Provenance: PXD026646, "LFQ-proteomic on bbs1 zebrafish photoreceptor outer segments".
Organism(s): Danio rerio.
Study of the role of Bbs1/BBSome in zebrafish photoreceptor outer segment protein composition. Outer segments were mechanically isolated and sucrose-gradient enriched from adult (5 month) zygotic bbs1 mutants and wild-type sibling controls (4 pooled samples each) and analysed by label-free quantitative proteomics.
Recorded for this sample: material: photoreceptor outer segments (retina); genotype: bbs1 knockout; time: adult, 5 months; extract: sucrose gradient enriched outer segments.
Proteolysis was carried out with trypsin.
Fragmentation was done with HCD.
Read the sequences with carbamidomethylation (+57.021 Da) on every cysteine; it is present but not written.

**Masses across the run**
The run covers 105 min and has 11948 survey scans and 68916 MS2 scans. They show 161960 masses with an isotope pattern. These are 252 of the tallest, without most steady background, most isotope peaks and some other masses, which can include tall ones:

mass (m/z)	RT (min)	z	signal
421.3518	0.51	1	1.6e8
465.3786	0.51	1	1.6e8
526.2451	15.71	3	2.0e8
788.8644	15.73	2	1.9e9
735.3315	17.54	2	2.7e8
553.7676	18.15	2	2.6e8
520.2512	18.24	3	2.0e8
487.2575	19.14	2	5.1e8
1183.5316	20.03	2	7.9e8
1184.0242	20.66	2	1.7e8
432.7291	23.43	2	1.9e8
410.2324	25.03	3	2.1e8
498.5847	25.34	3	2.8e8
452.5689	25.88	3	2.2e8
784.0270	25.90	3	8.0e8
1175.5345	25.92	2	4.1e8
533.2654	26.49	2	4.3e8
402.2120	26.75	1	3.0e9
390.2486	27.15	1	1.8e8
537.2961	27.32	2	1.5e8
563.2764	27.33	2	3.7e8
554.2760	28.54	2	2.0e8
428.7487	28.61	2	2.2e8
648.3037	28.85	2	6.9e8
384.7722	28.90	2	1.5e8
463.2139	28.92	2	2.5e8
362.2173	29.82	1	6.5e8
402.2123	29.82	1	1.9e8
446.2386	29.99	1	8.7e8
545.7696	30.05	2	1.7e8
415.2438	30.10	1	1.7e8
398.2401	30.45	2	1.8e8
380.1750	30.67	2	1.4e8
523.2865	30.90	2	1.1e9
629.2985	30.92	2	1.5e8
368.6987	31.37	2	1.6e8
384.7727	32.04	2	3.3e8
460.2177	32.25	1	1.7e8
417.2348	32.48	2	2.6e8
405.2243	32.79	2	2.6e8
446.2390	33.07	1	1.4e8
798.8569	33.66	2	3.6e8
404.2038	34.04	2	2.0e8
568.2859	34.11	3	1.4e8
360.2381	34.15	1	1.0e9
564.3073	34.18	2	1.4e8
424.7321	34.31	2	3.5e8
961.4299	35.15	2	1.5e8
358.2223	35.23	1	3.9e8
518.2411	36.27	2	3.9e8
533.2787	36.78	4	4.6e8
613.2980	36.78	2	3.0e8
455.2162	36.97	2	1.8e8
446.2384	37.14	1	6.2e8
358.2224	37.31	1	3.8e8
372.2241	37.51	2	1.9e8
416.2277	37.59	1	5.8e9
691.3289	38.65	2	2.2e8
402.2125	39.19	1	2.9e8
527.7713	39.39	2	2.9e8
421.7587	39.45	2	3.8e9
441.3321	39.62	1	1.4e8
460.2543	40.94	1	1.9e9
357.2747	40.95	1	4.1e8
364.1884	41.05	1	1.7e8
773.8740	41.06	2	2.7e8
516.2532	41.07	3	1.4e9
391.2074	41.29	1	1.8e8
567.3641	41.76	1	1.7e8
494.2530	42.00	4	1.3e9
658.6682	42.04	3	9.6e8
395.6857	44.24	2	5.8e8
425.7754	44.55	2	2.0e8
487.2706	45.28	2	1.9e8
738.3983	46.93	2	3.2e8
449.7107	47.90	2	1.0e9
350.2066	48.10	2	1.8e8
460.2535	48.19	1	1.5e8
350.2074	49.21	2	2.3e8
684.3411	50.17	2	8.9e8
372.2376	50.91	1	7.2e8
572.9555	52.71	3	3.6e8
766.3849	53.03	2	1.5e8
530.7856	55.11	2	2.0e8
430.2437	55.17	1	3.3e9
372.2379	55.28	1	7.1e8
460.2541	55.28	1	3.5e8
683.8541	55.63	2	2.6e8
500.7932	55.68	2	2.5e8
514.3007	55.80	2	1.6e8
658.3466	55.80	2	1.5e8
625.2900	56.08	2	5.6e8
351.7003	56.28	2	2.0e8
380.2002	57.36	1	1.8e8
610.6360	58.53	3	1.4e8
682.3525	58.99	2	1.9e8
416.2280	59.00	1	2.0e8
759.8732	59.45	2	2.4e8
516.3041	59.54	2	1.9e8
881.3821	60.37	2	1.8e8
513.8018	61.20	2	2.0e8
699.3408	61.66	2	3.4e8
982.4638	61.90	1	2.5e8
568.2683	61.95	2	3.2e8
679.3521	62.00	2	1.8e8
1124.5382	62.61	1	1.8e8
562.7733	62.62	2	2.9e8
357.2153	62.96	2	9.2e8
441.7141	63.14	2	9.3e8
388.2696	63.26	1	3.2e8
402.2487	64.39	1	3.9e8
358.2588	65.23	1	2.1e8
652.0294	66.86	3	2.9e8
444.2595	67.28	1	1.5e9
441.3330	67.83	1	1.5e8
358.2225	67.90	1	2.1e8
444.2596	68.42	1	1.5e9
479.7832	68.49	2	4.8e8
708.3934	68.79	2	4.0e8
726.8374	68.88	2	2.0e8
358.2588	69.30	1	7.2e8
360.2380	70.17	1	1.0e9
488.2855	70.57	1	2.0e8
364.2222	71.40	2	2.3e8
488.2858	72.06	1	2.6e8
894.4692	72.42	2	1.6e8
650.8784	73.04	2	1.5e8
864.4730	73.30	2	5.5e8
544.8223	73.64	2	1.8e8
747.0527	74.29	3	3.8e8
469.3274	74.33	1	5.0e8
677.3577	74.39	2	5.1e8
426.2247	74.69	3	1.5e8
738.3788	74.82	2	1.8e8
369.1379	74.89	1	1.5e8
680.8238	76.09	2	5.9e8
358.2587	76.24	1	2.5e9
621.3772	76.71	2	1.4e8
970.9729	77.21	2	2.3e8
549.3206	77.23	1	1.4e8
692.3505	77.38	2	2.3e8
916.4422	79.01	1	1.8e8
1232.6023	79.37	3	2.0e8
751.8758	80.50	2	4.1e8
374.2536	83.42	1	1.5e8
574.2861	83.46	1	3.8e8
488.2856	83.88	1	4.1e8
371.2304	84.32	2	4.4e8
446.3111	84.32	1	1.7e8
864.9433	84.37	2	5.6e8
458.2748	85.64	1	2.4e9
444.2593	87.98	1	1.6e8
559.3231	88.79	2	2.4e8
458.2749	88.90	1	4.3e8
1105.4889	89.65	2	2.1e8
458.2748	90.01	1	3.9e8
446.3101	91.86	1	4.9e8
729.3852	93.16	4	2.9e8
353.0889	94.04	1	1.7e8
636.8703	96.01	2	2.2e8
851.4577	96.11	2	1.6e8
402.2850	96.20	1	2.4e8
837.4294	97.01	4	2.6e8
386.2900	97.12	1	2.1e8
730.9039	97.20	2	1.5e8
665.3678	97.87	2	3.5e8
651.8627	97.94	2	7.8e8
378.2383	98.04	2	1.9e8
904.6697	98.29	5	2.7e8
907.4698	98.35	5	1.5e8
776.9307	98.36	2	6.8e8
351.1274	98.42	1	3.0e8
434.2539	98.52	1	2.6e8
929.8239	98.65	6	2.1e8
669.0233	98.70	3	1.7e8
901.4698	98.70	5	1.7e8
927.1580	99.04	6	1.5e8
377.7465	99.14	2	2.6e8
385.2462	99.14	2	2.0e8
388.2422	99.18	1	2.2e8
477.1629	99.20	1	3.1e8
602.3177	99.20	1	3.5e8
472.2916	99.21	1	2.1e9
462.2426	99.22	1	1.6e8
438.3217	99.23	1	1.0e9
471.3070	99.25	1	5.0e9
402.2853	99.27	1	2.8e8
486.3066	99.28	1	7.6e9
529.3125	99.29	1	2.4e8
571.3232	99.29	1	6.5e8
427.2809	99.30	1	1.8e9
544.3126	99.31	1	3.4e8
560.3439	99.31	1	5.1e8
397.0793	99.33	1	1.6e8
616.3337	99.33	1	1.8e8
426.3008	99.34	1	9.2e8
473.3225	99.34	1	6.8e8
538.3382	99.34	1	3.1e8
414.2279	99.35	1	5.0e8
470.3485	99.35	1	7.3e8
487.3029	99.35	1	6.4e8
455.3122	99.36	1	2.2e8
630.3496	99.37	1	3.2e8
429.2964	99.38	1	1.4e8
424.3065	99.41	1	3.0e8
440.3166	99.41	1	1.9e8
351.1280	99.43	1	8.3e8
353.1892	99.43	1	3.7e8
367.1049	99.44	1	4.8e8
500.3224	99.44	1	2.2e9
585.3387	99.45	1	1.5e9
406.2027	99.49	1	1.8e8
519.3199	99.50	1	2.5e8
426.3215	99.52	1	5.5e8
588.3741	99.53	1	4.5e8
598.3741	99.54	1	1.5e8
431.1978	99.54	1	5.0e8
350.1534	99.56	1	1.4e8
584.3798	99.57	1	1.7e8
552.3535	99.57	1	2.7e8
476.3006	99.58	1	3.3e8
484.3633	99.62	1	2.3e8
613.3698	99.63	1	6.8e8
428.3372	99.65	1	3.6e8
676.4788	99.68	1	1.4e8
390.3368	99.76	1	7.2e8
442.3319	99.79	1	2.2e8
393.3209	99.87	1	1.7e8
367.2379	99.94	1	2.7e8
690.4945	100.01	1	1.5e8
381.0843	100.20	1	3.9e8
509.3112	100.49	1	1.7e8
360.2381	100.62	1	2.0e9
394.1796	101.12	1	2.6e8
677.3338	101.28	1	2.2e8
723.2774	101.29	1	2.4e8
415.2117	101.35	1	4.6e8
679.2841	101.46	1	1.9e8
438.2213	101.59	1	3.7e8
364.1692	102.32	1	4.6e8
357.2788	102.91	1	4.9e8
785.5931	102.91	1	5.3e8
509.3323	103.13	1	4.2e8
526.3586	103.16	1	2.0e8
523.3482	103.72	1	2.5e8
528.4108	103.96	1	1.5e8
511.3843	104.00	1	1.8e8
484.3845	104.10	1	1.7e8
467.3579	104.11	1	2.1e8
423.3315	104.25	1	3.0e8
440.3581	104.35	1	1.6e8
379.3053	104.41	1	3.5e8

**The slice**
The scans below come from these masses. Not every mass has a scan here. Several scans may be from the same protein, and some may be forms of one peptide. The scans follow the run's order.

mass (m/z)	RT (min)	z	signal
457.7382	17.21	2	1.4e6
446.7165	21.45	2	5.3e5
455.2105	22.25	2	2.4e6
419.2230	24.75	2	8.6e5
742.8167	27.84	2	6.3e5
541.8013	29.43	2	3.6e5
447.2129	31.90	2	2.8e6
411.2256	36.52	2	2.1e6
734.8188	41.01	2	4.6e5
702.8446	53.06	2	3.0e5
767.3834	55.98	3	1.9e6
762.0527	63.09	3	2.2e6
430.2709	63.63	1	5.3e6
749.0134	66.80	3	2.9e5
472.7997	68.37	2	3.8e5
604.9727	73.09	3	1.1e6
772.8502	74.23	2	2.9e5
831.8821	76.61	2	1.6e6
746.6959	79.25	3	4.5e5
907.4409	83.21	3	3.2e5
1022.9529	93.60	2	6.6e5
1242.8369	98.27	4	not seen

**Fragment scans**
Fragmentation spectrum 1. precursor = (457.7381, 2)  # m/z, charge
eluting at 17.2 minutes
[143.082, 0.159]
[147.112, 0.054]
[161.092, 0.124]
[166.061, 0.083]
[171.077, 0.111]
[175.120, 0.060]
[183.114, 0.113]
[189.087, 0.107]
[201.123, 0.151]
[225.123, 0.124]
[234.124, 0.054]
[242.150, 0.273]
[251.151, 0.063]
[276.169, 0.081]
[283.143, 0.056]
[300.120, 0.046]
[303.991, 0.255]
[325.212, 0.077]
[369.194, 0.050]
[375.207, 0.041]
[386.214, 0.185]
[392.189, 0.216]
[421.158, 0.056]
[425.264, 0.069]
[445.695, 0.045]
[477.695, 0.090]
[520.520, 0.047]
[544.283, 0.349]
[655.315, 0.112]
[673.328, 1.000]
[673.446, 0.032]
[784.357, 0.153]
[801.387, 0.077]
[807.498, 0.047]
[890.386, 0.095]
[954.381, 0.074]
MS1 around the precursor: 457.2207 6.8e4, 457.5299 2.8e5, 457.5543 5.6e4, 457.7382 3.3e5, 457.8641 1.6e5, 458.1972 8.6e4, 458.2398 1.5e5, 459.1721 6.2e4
Proposed peptide: LQESAPNR
Estimated confidence: almost certain, 99%
From: Translationally-controlled tumor protein homolog (tpt1, Q9DGK4)
Annotated peaks: y1 (175.120), b2-NH3 (225.123), b2 (242.150), internal-APN (283.143), y3 (386.214), y7-H2O 2+ (392.189), y5 (544.283), y6-H2O (655.315), y6 (673.328), y7-NH3 (784.357), y7 (801.387)

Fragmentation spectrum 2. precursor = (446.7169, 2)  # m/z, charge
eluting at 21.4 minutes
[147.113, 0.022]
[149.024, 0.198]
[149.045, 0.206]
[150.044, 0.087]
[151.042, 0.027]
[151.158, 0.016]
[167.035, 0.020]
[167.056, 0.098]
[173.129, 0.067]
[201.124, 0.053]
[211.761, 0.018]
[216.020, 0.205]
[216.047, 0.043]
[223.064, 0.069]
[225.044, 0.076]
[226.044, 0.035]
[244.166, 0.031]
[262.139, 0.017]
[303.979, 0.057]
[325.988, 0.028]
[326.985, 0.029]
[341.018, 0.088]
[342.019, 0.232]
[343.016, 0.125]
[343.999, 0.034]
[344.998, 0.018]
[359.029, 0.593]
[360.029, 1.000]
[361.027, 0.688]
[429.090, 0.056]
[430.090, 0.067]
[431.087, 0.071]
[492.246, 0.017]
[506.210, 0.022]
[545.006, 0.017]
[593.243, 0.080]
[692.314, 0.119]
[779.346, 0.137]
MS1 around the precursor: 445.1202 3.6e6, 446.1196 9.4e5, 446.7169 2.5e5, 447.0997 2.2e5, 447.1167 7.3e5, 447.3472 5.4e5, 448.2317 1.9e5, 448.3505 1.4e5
Proposed peptide: LSVSDEDK
Estimated confidence: highly likely, 90%
From: Rabphilin-3A isoform X1 (rph3aa, A0AC58GL58)
Annotated peaks: y1 (147.113), a2 (173.129), b2 (201.124), y2 (262.139), y4 (506.210), y5 (593.243), y6 (692.314), y7 (779.346)

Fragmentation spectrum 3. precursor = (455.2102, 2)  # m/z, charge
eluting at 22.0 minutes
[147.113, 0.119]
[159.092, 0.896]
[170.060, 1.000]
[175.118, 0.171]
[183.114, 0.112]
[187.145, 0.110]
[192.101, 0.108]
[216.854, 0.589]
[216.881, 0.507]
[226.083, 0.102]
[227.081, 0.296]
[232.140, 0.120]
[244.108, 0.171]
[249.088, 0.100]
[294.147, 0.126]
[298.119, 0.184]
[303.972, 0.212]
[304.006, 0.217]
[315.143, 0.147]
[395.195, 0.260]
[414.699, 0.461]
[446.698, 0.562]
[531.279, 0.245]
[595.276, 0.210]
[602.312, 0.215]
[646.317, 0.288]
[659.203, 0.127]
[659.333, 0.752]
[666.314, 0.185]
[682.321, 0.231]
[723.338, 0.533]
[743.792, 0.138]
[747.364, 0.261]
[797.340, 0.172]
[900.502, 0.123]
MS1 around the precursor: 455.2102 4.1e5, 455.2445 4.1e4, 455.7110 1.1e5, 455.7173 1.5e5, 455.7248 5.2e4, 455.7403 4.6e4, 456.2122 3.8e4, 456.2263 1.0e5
Proposed peptide: WGAAETM[+15.9949]K
Estimated confidence: almost certain, 99%
From: Regulator of G-protein signaling 9 (rgs9b, A0A8M9PWJ6)
Annotated peaks: y1 (147.113), immonium W (159.092), b2 (244.108), y2 (294.147), b3 (315.143), y3 (395.195), parent-NH3 2+ (446.698), y5-CH4SO (531.279), y5 (595.276), y6-CH4SO (602.312), y7-CH4SO (659.333), y6 (666.314), y7 (723.338)

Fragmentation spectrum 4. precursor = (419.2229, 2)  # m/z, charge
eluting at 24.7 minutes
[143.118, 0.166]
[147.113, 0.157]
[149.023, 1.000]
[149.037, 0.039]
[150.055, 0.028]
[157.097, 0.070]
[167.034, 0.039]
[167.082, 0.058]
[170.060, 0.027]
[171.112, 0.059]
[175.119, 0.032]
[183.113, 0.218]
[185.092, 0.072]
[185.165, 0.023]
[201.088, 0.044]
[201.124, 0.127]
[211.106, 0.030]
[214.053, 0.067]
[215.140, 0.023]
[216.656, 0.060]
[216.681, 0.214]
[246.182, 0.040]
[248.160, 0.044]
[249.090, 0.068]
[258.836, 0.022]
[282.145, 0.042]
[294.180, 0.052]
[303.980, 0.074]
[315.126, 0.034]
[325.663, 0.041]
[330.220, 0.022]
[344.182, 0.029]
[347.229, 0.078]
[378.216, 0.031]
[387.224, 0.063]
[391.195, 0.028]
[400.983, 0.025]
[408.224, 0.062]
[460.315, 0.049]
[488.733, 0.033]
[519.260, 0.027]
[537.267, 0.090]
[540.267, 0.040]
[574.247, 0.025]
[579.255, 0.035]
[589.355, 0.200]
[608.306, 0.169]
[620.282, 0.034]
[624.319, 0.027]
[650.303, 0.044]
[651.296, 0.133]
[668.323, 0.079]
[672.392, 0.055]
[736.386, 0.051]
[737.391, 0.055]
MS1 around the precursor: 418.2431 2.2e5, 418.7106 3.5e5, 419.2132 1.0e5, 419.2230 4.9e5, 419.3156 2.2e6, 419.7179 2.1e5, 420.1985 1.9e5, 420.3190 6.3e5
Proposed peptide: TM[+15.9949]EITVK
Estimated confidence: highly likely, 90%
From: Regulator of G-protein signaling 9 (rgs9b, A0A8M9PWJ6)
Annotated peaks: y1 (147.113), b2-CH4SO (185.092), y2 (246.182), b2 (249.090), y3 (347.229), parent-CH4SO 2+ (387.224), y4 (460.315), b5-H2O (574.247), y5 (589.355), y6-CH4SO (672.392), y6 (736.386)

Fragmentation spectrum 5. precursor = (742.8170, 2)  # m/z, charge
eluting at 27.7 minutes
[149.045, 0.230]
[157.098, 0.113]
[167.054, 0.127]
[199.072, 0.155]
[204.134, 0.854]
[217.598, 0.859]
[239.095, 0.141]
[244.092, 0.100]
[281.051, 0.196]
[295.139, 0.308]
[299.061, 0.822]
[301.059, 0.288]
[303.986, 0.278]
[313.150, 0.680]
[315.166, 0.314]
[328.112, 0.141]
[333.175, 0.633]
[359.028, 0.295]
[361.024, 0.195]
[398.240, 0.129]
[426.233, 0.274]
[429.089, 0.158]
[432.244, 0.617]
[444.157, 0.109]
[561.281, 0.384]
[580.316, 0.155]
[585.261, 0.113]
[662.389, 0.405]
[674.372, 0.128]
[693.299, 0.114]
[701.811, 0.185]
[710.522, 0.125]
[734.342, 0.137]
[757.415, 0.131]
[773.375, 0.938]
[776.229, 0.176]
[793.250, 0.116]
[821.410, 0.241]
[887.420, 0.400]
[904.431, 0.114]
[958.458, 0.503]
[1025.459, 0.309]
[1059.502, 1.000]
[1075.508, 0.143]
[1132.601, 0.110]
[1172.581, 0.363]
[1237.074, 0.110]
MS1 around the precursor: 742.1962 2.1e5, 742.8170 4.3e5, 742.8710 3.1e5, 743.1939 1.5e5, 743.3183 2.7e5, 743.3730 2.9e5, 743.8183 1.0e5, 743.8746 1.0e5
Proposed peptide: ESENGM[+15.9949]M[+15.9949]LEVEGK
Estimated confidence: almost certain, 99%
From: Translationally-controlled tumor protein homolog (tpt1, Q9DGK4)
Annotated peaks: b2-H2O (199.072), y2 (204.134), y3-H2O (315.166), b3-H2O (328.112), y3 (333.175), y4 (432.244), y5 (561.281), y6 (674.372), b7-H2O (793.250), y7 (821.410), y9 (1025.459), y10-CH4SO (1075.508)

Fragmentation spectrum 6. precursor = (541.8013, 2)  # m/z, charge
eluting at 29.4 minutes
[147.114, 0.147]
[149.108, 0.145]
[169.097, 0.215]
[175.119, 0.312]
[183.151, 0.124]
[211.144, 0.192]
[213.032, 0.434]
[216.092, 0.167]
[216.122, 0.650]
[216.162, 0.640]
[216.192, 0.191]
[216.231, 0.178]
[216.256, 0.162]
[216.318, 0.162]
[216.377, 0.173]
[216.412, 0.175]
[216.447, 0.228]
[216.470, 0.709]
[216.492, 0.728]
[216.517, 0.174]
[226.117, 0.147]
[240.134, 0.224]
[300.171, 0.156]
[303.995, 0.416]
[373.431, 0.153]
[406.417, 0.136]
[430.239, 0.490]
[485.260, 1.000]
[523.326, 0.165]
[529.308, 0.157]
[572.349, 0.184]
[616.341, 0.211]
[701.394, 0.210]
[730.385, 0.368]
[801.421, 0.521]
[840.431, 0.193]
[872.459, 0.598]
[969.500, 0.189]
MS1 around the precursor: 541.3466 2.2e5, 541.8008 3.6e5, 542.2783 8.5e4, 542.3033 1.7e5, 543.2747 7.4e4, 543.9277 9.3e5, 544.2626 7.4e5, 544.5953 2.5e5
Proposed peptide: LPAANSVPASR
Estimated confidence: almost certain, 99%
From: Rabphilin-3A isoform X1 (rph3aa, A0AC58GL58)
Annotated peaks: y1 (175.119), a2 (183.151), b2 (211.144), internal-PAA (240.134), y4 (430.239), y10 2+ (485.260), y5 (529.308), y6 (616.341), y7 (730.385), y8 (801.421), y9 (872.459)

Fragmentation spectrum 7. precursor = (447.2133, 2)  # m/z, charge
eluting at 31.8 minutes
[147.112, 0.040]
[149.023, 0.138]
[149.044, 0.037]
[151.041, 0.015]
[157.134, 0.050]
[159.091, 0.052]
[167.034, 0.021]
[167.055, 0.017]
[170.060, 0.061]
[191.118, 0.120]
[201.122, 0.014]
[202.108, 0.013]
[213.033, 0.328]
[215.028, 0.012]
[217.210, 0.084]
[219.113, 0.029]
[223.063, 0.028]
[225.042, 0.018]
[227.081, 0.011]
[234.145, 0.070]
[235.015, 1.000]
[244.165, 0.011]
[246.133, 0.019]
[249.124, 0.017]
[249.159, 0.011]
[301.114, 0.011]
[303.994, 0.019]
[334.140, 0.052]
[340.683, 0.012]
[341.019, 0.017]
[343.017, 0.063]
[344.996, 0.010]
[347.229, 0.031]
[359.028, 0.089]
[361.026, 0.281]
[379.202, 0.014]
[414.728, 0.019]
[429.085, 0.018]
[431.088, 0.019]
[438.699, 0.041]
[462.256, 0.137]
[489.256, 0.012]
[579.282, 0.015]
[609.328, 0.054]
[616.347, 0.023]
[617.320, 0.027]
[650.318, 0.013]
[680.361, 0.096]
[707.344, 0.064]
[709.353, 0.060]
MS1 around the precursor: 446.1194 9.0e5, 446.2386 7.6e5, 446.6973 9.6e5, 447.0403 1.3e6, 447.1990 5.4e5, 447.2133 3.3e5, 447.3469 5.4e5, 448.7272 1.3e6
Relative to scan 3, the neutral mass is about 15.99 Da lighter. The peaks in common include scan 3's y1. Shifted by that mass: scan 3's y3 to 379.202, y5 to 579.282, y6 to 650.318, y7 to 707.344.
Proposed peptide: WGAAETMK
Estimated confidence: highly likely, 90%
From: Regulator of G-protein signaling 9 (rgs9b, A0A8M9PWJ6)
Annotated peaks: y1 (147.112), immonium W (159.091), y3 (379.202), parent-NH3 2+ (438.699), y5 (579.282), y6 (650.318), y7 (707.344)

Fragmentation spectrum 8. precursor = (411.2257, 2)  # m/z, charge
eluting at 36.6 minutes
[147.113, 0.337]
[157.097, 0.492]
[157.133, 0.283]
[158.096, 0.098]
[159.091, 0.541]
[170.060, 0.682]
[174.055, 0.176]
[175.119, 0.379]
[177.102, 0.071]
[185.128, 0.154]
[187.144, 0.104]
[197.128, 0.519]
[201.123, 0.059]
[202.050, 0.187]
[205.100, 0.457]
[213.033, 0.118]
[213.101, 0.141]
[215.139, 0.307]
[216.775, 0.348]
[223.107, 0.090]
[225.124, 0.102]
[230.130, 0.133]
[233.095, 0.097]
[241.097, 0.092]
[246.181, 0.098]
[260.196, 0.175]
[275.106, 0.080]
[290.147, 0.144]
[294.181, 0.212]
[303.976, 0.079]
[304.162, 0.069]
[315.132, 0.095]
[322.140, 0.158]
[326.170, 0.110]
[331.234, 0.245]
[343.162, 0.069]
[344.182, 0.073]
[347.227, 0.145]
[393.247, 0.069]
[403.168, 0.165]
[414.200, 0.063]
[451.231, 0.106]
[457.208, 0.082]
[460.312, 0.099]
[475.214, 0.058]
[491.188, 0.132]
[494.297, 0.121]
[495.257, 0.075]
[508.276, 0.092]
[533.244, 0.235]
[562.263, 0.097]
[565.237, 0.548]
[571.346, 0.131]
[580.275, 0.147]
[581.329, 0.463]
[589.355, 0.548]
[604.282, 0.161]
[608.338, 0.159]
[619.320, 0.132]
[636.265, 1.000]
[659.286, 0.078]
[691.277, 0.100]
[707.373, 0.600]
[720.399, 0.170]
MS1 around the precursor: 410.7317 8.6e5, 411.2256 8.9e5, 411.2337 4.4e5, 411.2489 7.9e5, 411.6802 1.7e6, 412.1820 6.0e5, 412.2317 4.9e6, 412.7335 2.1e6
Against scan 4, the neutral mass is about 15.99 Da lighter. The peaks in common include scan 4's y1, y2, y3, y4 and y5. Moved by the same mass: that scan's b2 to 233.095, y6 to 720.399.
Proposed peptide: TMEITVK
Estimated confidence: almost certain, 99%
From: Regulator of G-protein signaling 9 (rgs9b, A0A8M9PWJ6)
Annotated peaks: y1 (147.113), a2 (205.100), b2 (233.095), y2 (246.181), y3 (347.227), b4-H2O (457.208), y4 (460.312), y5-H2O (571.346), y5 (589.355), y6 (720.399)

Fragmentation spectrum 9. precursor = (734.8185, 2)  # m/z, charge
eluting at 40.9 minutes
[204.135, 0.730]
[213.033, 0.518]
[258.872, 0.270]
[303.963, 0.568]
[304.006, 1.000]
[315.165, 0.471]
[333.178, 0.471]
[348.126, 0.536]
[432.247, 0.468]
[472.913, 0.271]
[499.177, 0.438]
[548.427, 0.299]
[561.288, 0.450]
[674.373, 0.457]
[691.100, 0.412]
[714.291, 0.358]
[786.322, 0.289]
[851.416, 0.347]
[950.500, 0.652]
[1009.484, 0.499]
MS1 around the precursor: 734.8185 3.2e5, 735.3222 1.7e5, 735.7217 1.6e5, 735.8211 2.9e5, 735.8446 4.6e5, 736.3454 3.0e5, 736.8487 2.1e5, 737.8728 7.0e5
Compared with scan 5, the neutral mass is about 16.00 Da lighter. The peaks in common include scan 5's y2, y3, y4, y5 and y6.
Proposed peptide: ESENGMM[+15.9949]LEVEGK
Estimated confidence: more likely than not, 65%
Also possible: ESENGM[+15.9949]MLEVEGK (less likely, 35%)
From: Translationally-controlled tumor protein homolog (tpt1, Q9DGK4)
Annotated peaks for the leading candidate: y2 (204.135), y3-H2O (315.165), y3 (333.178), y4 (432.247), b5-H2O (499.177), y5 (561.288), y6 (674.373)

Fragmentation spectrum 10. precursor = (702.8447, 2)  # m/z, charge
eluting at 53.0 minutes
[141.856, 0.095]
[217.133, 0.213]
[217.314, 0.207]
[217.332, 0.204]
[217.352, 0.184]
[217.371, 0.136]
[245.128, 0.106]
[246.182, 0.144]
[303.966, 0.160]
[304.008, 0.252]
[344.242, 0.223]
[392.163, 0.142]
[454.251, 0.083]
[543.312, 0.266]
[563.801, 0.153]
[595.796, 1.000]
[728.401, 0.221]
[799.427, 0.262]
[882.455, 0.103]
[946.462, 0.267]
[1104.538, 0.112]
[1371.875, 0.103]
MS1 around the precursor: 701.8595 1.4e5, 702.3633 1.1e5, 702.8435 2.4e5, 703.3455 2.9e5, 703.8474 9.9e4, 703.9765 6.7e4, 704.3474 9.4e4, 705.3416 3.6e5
Proposed peptide: VDPFM[+15.9949]ANAPAEVK
Estimated confidence: almost certain, 99%
From: Translationally-controlled tumor protein homolog (tpt1, Q9DGK4)
Annotated peaks: internal-PF-CO (217.133), internal-PF (245.128), y2 (246.182), internal-PFM[+15.9949] (392.163), y5 (543.312), y11 2+ (595.796), y8 (799.427), y9 (946.462)

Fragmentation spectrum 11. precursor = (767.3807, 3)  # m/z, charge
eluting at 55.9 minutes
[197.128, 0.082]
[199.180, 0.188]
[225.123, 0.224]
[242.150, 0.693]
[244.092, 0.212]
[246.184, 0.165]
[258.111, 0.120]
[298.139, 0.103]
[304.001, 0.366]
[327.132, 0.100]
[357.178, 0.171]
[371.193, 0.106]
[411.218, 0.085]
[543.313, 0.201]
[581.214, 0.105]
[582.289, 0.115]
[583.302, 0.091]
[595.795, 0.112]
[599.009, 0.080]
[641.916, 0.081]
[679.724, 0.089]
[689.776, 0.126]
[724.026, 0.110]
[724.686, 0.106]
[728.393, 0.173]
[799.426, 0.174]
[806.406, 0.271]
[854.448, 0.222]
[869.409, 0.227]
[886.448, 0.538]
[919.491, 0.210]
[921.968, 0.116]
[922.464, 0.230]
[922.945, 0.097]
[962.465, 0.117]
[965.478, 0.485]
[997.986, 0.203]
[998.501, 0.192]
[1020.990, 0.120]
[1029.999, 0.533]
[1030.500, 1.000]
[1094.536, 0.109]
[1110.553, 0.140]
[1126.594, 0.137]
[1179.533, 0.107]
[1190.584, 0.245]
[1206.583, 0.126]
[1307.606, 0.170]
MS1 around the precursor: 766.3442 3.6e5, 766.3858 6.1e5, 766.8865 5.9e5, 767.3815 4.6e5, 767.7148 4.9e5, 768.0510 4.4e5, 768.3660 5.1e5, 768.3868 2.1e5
Compared with scan 10, the neutral mass is about 895.45 Da heavier. Shared peaks include that scan's y2, y5, y8 and y11 2+.
Proposed peptide: LQESAPNRVDPFM[+15.9949]ANAPAEVK
Estimated confidence: highly likely, 90%
From: Translationally-controlled tumor protein homolog (tpt1, Q9DGK4)
Annotated peaks: b2-NH3 (225.123), b2 (242.150), y2 (246.184), internal-QE (258.111), internal-PAE (298.139), b3 (371.193), y5 (543.313), y11 2+ (595.795), y7 (728.393), y8 (799.426), y16-CH4SO 2+ (854.448), y16 2+ (886.448), y17 2+ (921.968), y17 2+ isotope (922.464), y18 2+ (965.478), y19-H2O 2+ (1020.990), y19 2+ (1029.999), y19 2+ isotope (1030.500), b10 (1110.553), y11-CH4SO (1126.594), y11 (1190.584)

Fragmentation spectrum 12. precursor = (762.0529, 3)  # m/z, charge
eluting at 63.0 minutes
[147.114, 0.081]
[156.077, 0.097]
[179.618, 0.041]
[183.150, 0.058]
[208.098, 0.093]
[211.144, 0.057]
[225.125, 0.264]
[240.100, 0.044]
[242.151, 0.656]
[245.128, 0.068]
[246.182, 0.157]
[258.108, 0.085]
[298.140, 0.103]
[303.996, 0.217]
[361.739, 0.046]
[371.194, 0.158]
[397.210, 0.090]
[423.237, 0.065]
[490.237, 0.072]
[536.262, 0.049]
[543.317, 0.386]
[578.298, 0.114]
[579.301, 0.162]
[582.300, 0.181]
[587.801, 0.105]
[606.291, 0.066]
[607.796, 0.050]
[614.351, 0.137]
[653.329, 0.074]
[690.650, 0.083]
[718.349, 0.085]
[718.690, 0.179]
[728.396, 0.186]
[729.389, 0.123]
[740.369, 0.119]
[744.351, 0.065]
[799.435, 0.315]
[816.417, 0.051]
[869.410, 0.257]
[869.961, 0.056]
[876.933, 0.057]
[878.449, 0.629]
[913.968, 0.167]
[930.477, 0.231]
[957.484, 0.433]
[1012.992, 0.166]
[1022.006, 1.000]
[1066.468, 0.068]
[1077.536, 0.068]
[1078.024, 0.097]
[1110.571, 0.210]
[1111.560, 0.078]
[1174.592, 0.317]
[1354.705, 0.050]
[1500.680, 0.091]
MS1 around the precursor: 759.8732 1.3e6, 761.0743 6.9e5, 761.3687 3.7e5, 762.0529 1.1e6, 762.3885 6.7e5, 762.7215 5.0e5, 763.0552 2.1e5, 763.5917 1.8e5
Against scan 11, the neutral mass is about 15.98 Da lighter. Shared peaks include scan 11's b2, b3, b10, y2, y5, y7 and y8. Moved by the same mass, divided by the ion's charge: scan 11's y11 to 1174.592, y11 2+ to 587.801, y16 2+ to 878.449, y17 2+ to 913.968, y18 2+ to 957.484.
Proposed peptide: LQESAPNRVDPFMANAPAEVK
Estimated confidence: almost certain, 99%
From: Translationally-controlled tumor protein homolog (tpt1, Q9DGK4)
Annotated peaks: y1 (147.114), b2-NH3 (225.125), internal-QE-H2O (240.100), b2 (242.151), internal-PF (245.128), y2 (246.182), internal-QE (258.108), internal-PAE (298.140), b3 (371.194), internal-PAEV (397.210), y5 (543.317), internal-PNRVD (582.300), y11 2+ (587.801), y6 (614.351), y7 (728.396), b7 (740.369), y8 (799.435), y16 2+ (878.449), y17 2+ (913.968), y9 (930.477), y18 2+ (957.484), y19-H2O 2+ (1012.992), y19 2+ (1022.006), y10 (1077.536), b10 (1110.571), y11 (1174.592)

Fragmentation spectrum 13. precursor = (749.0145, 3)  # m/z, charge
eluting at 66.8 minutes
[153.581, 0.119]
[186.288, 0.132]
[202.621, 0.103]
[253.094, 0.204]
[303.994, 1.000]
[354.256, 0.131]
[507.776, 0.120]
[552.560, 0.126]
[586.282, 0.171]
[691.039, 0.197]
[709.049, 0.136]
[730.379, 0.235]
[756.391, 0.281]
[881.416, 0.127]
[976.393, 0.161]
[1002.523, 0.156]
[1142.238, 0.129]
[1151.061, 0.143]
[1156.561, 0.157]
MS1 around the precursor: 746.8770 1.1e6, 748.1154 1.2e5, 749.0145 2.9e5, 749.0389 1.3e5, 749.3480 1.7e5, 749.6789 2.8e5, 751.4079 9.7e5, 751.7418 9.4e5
Proposed peptide: HDPTNM[+15.9949]TYLSNQAAVYFEK
Estimated confidence: highly likely, 90%
From: Stress-induced-phosphoprotein 1 (stip1, Q5RKM3)
Annotated peaks: b2 (253.094), y4 (586.282), y6 (756.391), b8 (976.393), y10 (1156.561)

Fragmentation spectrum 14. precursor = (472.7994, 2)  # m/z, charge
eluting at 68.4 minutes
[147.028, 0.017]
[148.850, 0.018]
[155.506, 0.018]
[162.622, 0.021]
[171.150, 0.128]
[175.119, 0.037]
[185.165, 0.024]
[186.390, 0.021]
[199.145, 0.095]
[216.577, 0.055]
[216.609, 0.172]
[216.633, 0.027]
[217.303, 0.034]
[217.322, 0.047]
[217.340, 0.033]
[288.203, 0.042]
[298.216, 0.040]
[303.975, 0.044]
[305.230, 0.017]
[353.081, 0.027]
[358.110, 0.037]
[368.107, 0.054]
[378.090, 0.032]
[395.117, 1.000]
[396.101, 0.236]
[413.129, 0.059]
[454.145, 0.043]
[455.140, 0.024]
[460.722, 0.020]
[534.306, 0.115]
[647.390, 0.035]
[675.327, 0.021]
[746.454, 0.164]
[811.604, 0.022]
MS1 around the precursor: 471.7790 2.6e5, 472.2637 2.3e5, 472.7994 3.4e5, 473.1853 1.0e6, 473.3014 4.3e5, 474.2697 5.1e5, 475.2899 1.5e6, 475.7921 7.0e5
Proposed peptide: VVVIPYVR
Estimated confidence: almost certain, 98%
From: Acetoacetyl-CoA synthetase (aacs, A3QK15)
Annotated peaks: a2 (171.150), y1 (175.119), b2 (199.145), b3 (298.216), y4 (534.306), y5 (647.390), y6 (746.454)

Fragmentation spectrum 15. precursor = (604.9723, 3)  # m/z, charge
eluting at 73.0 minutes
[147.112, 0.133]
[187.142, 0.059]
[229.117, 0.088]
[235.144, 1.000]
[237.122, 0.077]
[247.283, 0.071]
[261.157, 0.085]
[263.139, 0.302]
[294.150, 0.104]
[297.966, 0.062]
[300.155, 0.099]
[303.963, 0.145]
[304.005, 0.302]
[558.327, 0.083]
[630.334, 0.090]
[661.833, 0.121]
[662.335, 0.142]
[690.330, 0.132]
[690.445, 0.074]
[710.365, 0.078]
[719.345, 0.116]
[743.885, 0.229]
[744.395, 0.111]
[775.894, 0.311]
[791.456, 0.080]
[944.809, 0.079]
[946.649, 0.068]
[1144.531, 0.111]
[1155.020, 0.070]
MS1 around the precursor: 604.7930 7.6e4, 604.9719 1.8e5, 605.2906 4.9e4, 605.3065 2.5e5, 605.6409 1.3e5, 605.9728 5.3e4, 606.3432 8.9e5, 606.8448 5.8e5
Proposed peptide: YVLDAAQTHIYMLM[+15.9949]K
Estimated confidence: more likely than not, 70%
Also possible: YVLDAAQTHIYM[+15.9949]LMK (less likely, 20%)
From: Regulator of G-protein signaling 9 (rgs9b, A0A8M9PWJ6)
Annotated peaks for the leading candidate: y1 (147.112), internal-LD (229.117), a2 (235.144), b2 (263.139), y2 (294.150), internal-LDA (300.155), y11 2+ (661.833), y11 2+ isotope (662.335), y12 2+ (719.345), y13-CH4SO 2+ (743.885), y13 2+ (775.894)

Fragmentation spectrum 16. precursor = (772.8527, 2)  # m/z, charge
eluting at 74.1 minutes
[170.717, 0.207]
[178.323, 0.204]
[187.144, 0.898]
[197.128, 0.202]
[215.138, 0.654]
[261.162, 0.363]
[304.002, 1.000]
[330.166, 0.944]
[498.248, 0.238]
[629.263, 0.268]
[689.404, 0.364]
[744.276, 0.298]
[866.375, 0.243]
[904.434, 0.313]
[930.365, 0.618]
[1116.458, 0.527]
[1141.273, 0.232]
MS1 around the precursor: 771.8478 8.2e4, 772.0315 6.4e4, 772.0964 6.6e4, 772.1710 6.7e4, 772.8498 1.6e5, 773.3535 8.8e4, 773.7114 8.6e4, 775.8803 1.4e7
Proposed peptide: TLDVSVWDYDM[+15.9949]GK
Estimated confidence: almost certain, 99%
From: Rabphilin-3A isoform X1 (rph3aa, A0AC58GL58)
Annotated peaks: a2 (187.144), b2-H2O (197.128), b2 (215.138), b3 (330.166), b5-H2O (498.248), y5 (629.263), y6 (744.276), y7 (930.365), y9 (1116.458)

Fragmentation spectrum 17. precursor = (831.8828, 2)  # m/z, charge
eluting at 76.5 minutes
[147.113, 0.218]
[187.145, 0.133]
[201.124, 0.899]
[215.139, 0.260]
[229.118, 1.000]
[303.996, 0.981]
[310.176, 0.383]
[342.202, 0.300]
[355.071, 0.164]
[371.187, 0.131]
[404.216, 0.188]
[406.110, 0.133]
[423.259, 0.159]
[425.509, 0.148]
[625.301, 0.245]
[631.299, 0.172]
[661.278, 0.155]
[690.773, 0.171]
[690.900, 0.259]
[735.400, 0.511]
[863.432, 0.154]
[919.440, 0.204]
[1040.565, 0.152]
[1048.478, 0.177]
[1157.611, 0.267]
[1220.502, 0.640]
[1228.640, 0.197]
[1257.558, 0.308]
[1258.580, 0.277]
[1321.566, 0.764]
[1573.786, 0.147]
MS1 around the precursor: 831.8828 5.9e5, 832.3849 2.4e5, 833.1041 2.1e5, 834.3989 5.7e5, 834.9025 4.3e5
Proposed peptide: DIITGDEM[+15.9949]FSDIYK
Estimated confidence: almost certain, 99%
From: Translationally-controlled tumor protein homolog (tpt1, Q9DGK4)
Annotated peaks: y1 (147.113), internal-IT-CO (187.145), a2 (201.124), internal-IT (215.139), b2 (229.118), y2 (310.176), b3 (342.202), y3 (423.259), y11 2+ (661.278), y7 (919.440), y8 (1048.478), y10 (1220.502), y11-CH4SO (1257.558), y11 (1321.566)

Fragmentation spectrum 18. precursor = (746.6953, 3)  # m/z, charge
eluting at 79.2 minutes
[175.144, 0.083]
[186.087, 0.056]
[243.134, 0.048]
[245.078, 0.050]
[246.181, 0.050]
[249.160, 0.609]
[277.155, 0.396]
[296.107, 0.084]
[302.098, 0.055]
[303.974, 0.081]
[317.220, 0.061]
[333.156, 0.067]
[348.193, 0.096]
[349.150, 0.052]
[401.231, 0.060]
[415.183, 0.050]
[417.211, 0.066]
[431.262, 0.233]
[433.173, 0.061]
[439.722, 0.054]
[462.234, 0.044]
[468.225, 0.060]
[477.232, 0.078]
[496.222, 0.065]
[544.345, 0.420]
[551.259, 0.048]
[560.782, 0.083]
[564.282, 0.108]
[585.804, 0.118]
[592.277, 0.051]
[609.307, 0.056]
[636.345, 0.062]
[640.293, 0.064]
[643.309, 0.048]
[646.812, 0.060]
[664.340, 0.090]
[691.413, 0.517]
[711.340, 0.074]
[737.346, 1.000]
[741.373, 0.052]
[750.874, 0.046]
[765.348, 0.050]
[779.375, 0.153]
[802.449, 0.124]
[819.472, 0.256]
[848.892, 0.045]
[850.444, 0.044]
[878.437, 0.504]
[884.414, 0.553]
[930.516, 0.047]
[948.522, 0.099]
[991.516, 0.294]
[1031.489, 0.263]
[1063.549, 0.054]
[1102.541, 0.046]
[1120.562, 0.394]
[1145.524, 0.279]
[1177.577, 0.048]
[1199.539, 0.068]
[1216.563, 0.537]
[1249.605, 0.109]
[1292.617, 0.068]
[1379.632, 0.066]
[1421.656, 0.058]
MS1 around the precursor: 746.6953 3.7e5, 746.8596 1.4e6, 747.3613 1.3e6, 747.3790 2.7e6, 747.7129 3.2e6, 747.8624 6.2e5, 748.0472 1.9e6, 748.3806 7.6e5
Proposed peptide: CYTEALTLDPSNHVLFSNR as its M+1 isotope
Estimated confidence: about even, 50%
From: Stress-induced-phosphoprotein 1 (stip1, Q5RKM3), if the peptide is right
Annotated peaks: a2 (296.107), y10 2+ (585.804), y5 (636.345), y11 2+ (643.309), y13-H2O 2+ (741.373), b15-H2O 2+ (848.892)

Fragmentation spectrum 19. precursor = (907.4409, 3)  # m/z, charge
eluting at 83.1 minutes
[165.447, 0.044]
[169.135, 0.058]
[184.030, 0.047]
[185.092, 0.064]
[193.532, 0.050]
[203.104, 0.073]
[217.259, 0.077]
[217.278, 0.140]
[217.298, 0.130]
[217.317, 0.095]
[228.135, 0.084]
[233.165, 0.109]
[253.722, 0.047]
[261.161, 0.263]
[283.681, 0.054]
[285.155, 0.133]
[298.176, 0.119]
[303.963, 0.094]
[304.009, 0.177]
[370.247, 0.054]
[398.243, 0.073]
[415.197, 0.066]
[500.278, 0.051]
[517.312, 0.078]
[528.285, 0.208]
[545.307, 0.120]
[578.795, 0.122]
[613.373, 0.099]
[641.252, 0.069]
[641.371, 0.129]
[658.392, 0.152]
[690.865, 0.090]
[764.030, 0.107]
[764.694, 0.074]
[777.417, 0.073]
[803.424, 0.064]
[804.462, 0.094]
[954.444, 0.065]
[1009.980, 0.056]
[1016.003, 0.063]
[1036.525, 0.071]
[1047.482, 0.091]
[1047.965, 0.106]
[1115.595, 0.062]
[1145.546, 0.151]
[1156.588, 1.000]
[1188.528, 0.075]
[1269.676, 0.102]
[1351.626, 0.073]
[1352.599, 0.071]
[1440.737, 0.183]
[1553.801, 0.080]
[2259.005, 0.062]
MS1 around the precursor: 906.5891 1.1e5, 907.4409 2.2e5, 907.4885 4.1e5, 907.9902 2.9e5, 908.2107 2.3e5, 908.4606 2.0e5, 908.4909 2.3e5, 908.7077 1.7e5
Proposed peptide: TTLNPVWNETLVYHGITNEDM[+15.9949]QK as its M+1 isotope
Estimated confidence: about even, 60%
From: Rabphilin-3A isoform X1 (rph3aa, A0AC58GL58), if the peptide is right
Annotated peaks: b2-H2O (185.092), b2 (203.104), b3-H2O (298.176), y16 2+ (954.444), y17 2+ (1047.482), y19 2+ (1145.546), y10 (1188.528)

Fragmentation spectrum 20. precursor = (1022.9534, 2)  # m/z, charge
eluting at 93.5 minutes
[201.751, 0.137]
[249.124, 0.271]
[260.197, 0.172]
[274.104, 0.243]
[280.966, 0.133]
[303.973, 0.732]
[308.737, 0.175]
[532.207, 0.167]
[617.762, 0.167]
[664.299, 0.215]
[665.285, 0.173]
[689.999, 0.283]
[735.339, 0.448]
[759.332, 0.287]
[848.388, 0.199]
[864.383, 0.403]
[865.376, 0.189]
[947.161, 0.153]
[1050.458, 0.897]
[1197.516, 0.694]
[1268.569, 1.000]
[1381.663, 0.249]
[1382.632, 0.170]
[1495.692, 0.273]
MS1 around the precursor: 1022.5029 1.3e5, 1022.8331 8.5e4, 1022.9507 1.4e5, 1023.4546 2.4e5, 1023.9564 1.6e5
Proposed peptide: EFSGENLAFWEACEDLK
Estimated confidence: almost certain, 99%
From: Regulator of G-protein signaling 9 (rgs9b, A0A8M9PWJ6)
Annotated peaks: a2 (249.124), y2 (260.197), internal-SGE (274.104), b5-H2O (532.207), y5 (664.299), y6 (735.339), b7-H2O (759.332), b8 (848.388), y7 (864.383), y8 (1050.458), y9 (1197.516), y10 (1268.569), y11 (1381.663), y12 (1495.692)

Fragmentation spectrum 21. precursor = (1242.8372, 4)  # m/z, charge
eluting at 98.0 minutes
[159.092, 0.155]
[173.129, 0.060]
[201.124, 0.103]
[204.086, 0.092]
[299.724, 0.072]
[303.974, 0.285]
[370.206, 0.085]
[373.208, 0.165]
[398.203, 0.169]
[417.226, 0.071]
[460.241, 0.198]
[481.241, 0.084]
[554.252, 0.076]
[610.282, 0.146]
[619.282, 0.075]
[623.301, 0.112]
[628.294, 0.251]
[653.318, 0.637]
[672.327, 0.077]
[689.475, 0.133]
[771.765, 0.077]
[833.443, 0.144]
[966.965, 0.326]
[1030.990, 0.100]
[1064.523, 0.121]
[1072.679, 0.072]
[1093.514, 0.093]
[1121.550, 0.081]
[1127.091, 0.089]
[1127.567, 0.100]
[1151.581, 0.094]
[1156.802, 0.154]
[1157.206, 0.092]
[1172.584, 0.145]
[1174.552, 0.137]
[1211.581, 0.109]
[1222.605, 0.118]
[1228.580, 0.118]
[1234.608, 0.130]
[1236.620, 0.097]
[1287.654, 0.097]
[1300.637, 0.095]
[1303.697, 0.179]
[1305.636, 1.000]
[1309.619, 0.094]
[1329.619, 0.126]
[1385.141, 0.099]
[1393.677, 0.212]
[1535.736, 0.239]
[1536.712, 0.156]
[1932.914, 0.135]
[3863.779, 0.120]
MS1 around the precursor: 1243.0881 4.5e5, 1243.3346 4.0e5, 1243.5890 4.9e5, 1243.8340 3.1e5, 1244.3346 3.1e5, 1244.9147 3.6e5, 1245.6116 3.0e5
Proposed peptide: none found

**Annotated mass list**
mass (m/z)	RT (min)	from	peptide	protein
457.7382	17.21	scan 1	LQESAPNR	tpt1
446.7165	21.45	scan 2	LSVSDEDK	rph3aa
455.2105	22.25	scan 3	WGAAETM[+15.9949]K	rgs9b
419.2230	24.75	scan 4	TM[+15.9949]EITVK	rgs9b
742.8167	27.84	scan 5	ESENGM[+15.9949]M[+15.9949]LEVEGK	tpt1
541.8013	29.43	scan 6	LPAANSVPASR	rph3aa
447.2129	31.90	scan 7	WGAAETMK	rgs9b
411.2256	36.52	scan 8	TMEITVK	rgs9b
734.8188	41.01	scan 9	ESENGMM[+15.9949]LEVEGK (site uncertain)	tpt1
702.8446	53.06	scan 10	VDPFM[+15.9949]ANAPAEVK	tpt1
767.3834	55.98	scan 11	LQESAPNRVDPFM[+15.9949]ANAPAEVK	tpt1
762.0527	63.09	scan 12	LQESAPNRVDPFMANAPAEVK	tpt1
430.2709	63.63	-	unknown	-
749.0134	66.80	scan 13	HDPTNM[+15.9949]TYLSNQAAVYFEK	stip1
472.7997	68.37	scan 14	VVVIPYVR	aacs
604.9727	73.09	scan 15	YVLDAAQTHIYMLM[+15.9949]K (site uncertain)	rgs9b
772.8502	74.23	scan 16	TLDVSVWDYDM[+15.9949]GK	rph3aa
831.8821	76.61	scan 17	DIITGDEM[+15.9949]FSDIYK	tpt1
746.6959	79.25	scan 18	CYTEALTLDPSNHVLFSNR as its M+1 isotope (uncertain)	stip1, if the peptide is right
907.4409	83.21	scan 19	TTLNPVWNETLVYHGITNEDM[+15.9949]QK as its M+1 isotope (uncertain)	rph3aa, if the peptide is right
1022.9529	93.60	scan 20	EFSGENLAFWEACEDLK	rgs9b
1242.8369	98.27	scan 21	unknown	-

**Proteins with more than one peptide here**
- Scans 1, 5, 9, 10, 11, 12 and 17: 5 peptides of Translationally-controlled tumor protein homolog (tpt1, Q9DGK4). These scans cover residues 6-19, 22-34 and 102-122 of its 171 residues.
- Scans 2, 6 and 16: 3 peptides of Rabphilin-3A isoform X1 (rph3aa, A0AC58GL58). These scans cover residues 295-305, 416-423 and 568-580 of its 629 residues. Scan 19 may belong here too.
- Scans 3, 4, 7, 8, 15 and 20: 4 peptides of Regulator of G-protein signaling 9 (rgs9b, A0A8M9PWJ6). These scans cover residues 323-347, 372-378 and 386-400 of its 661 residues.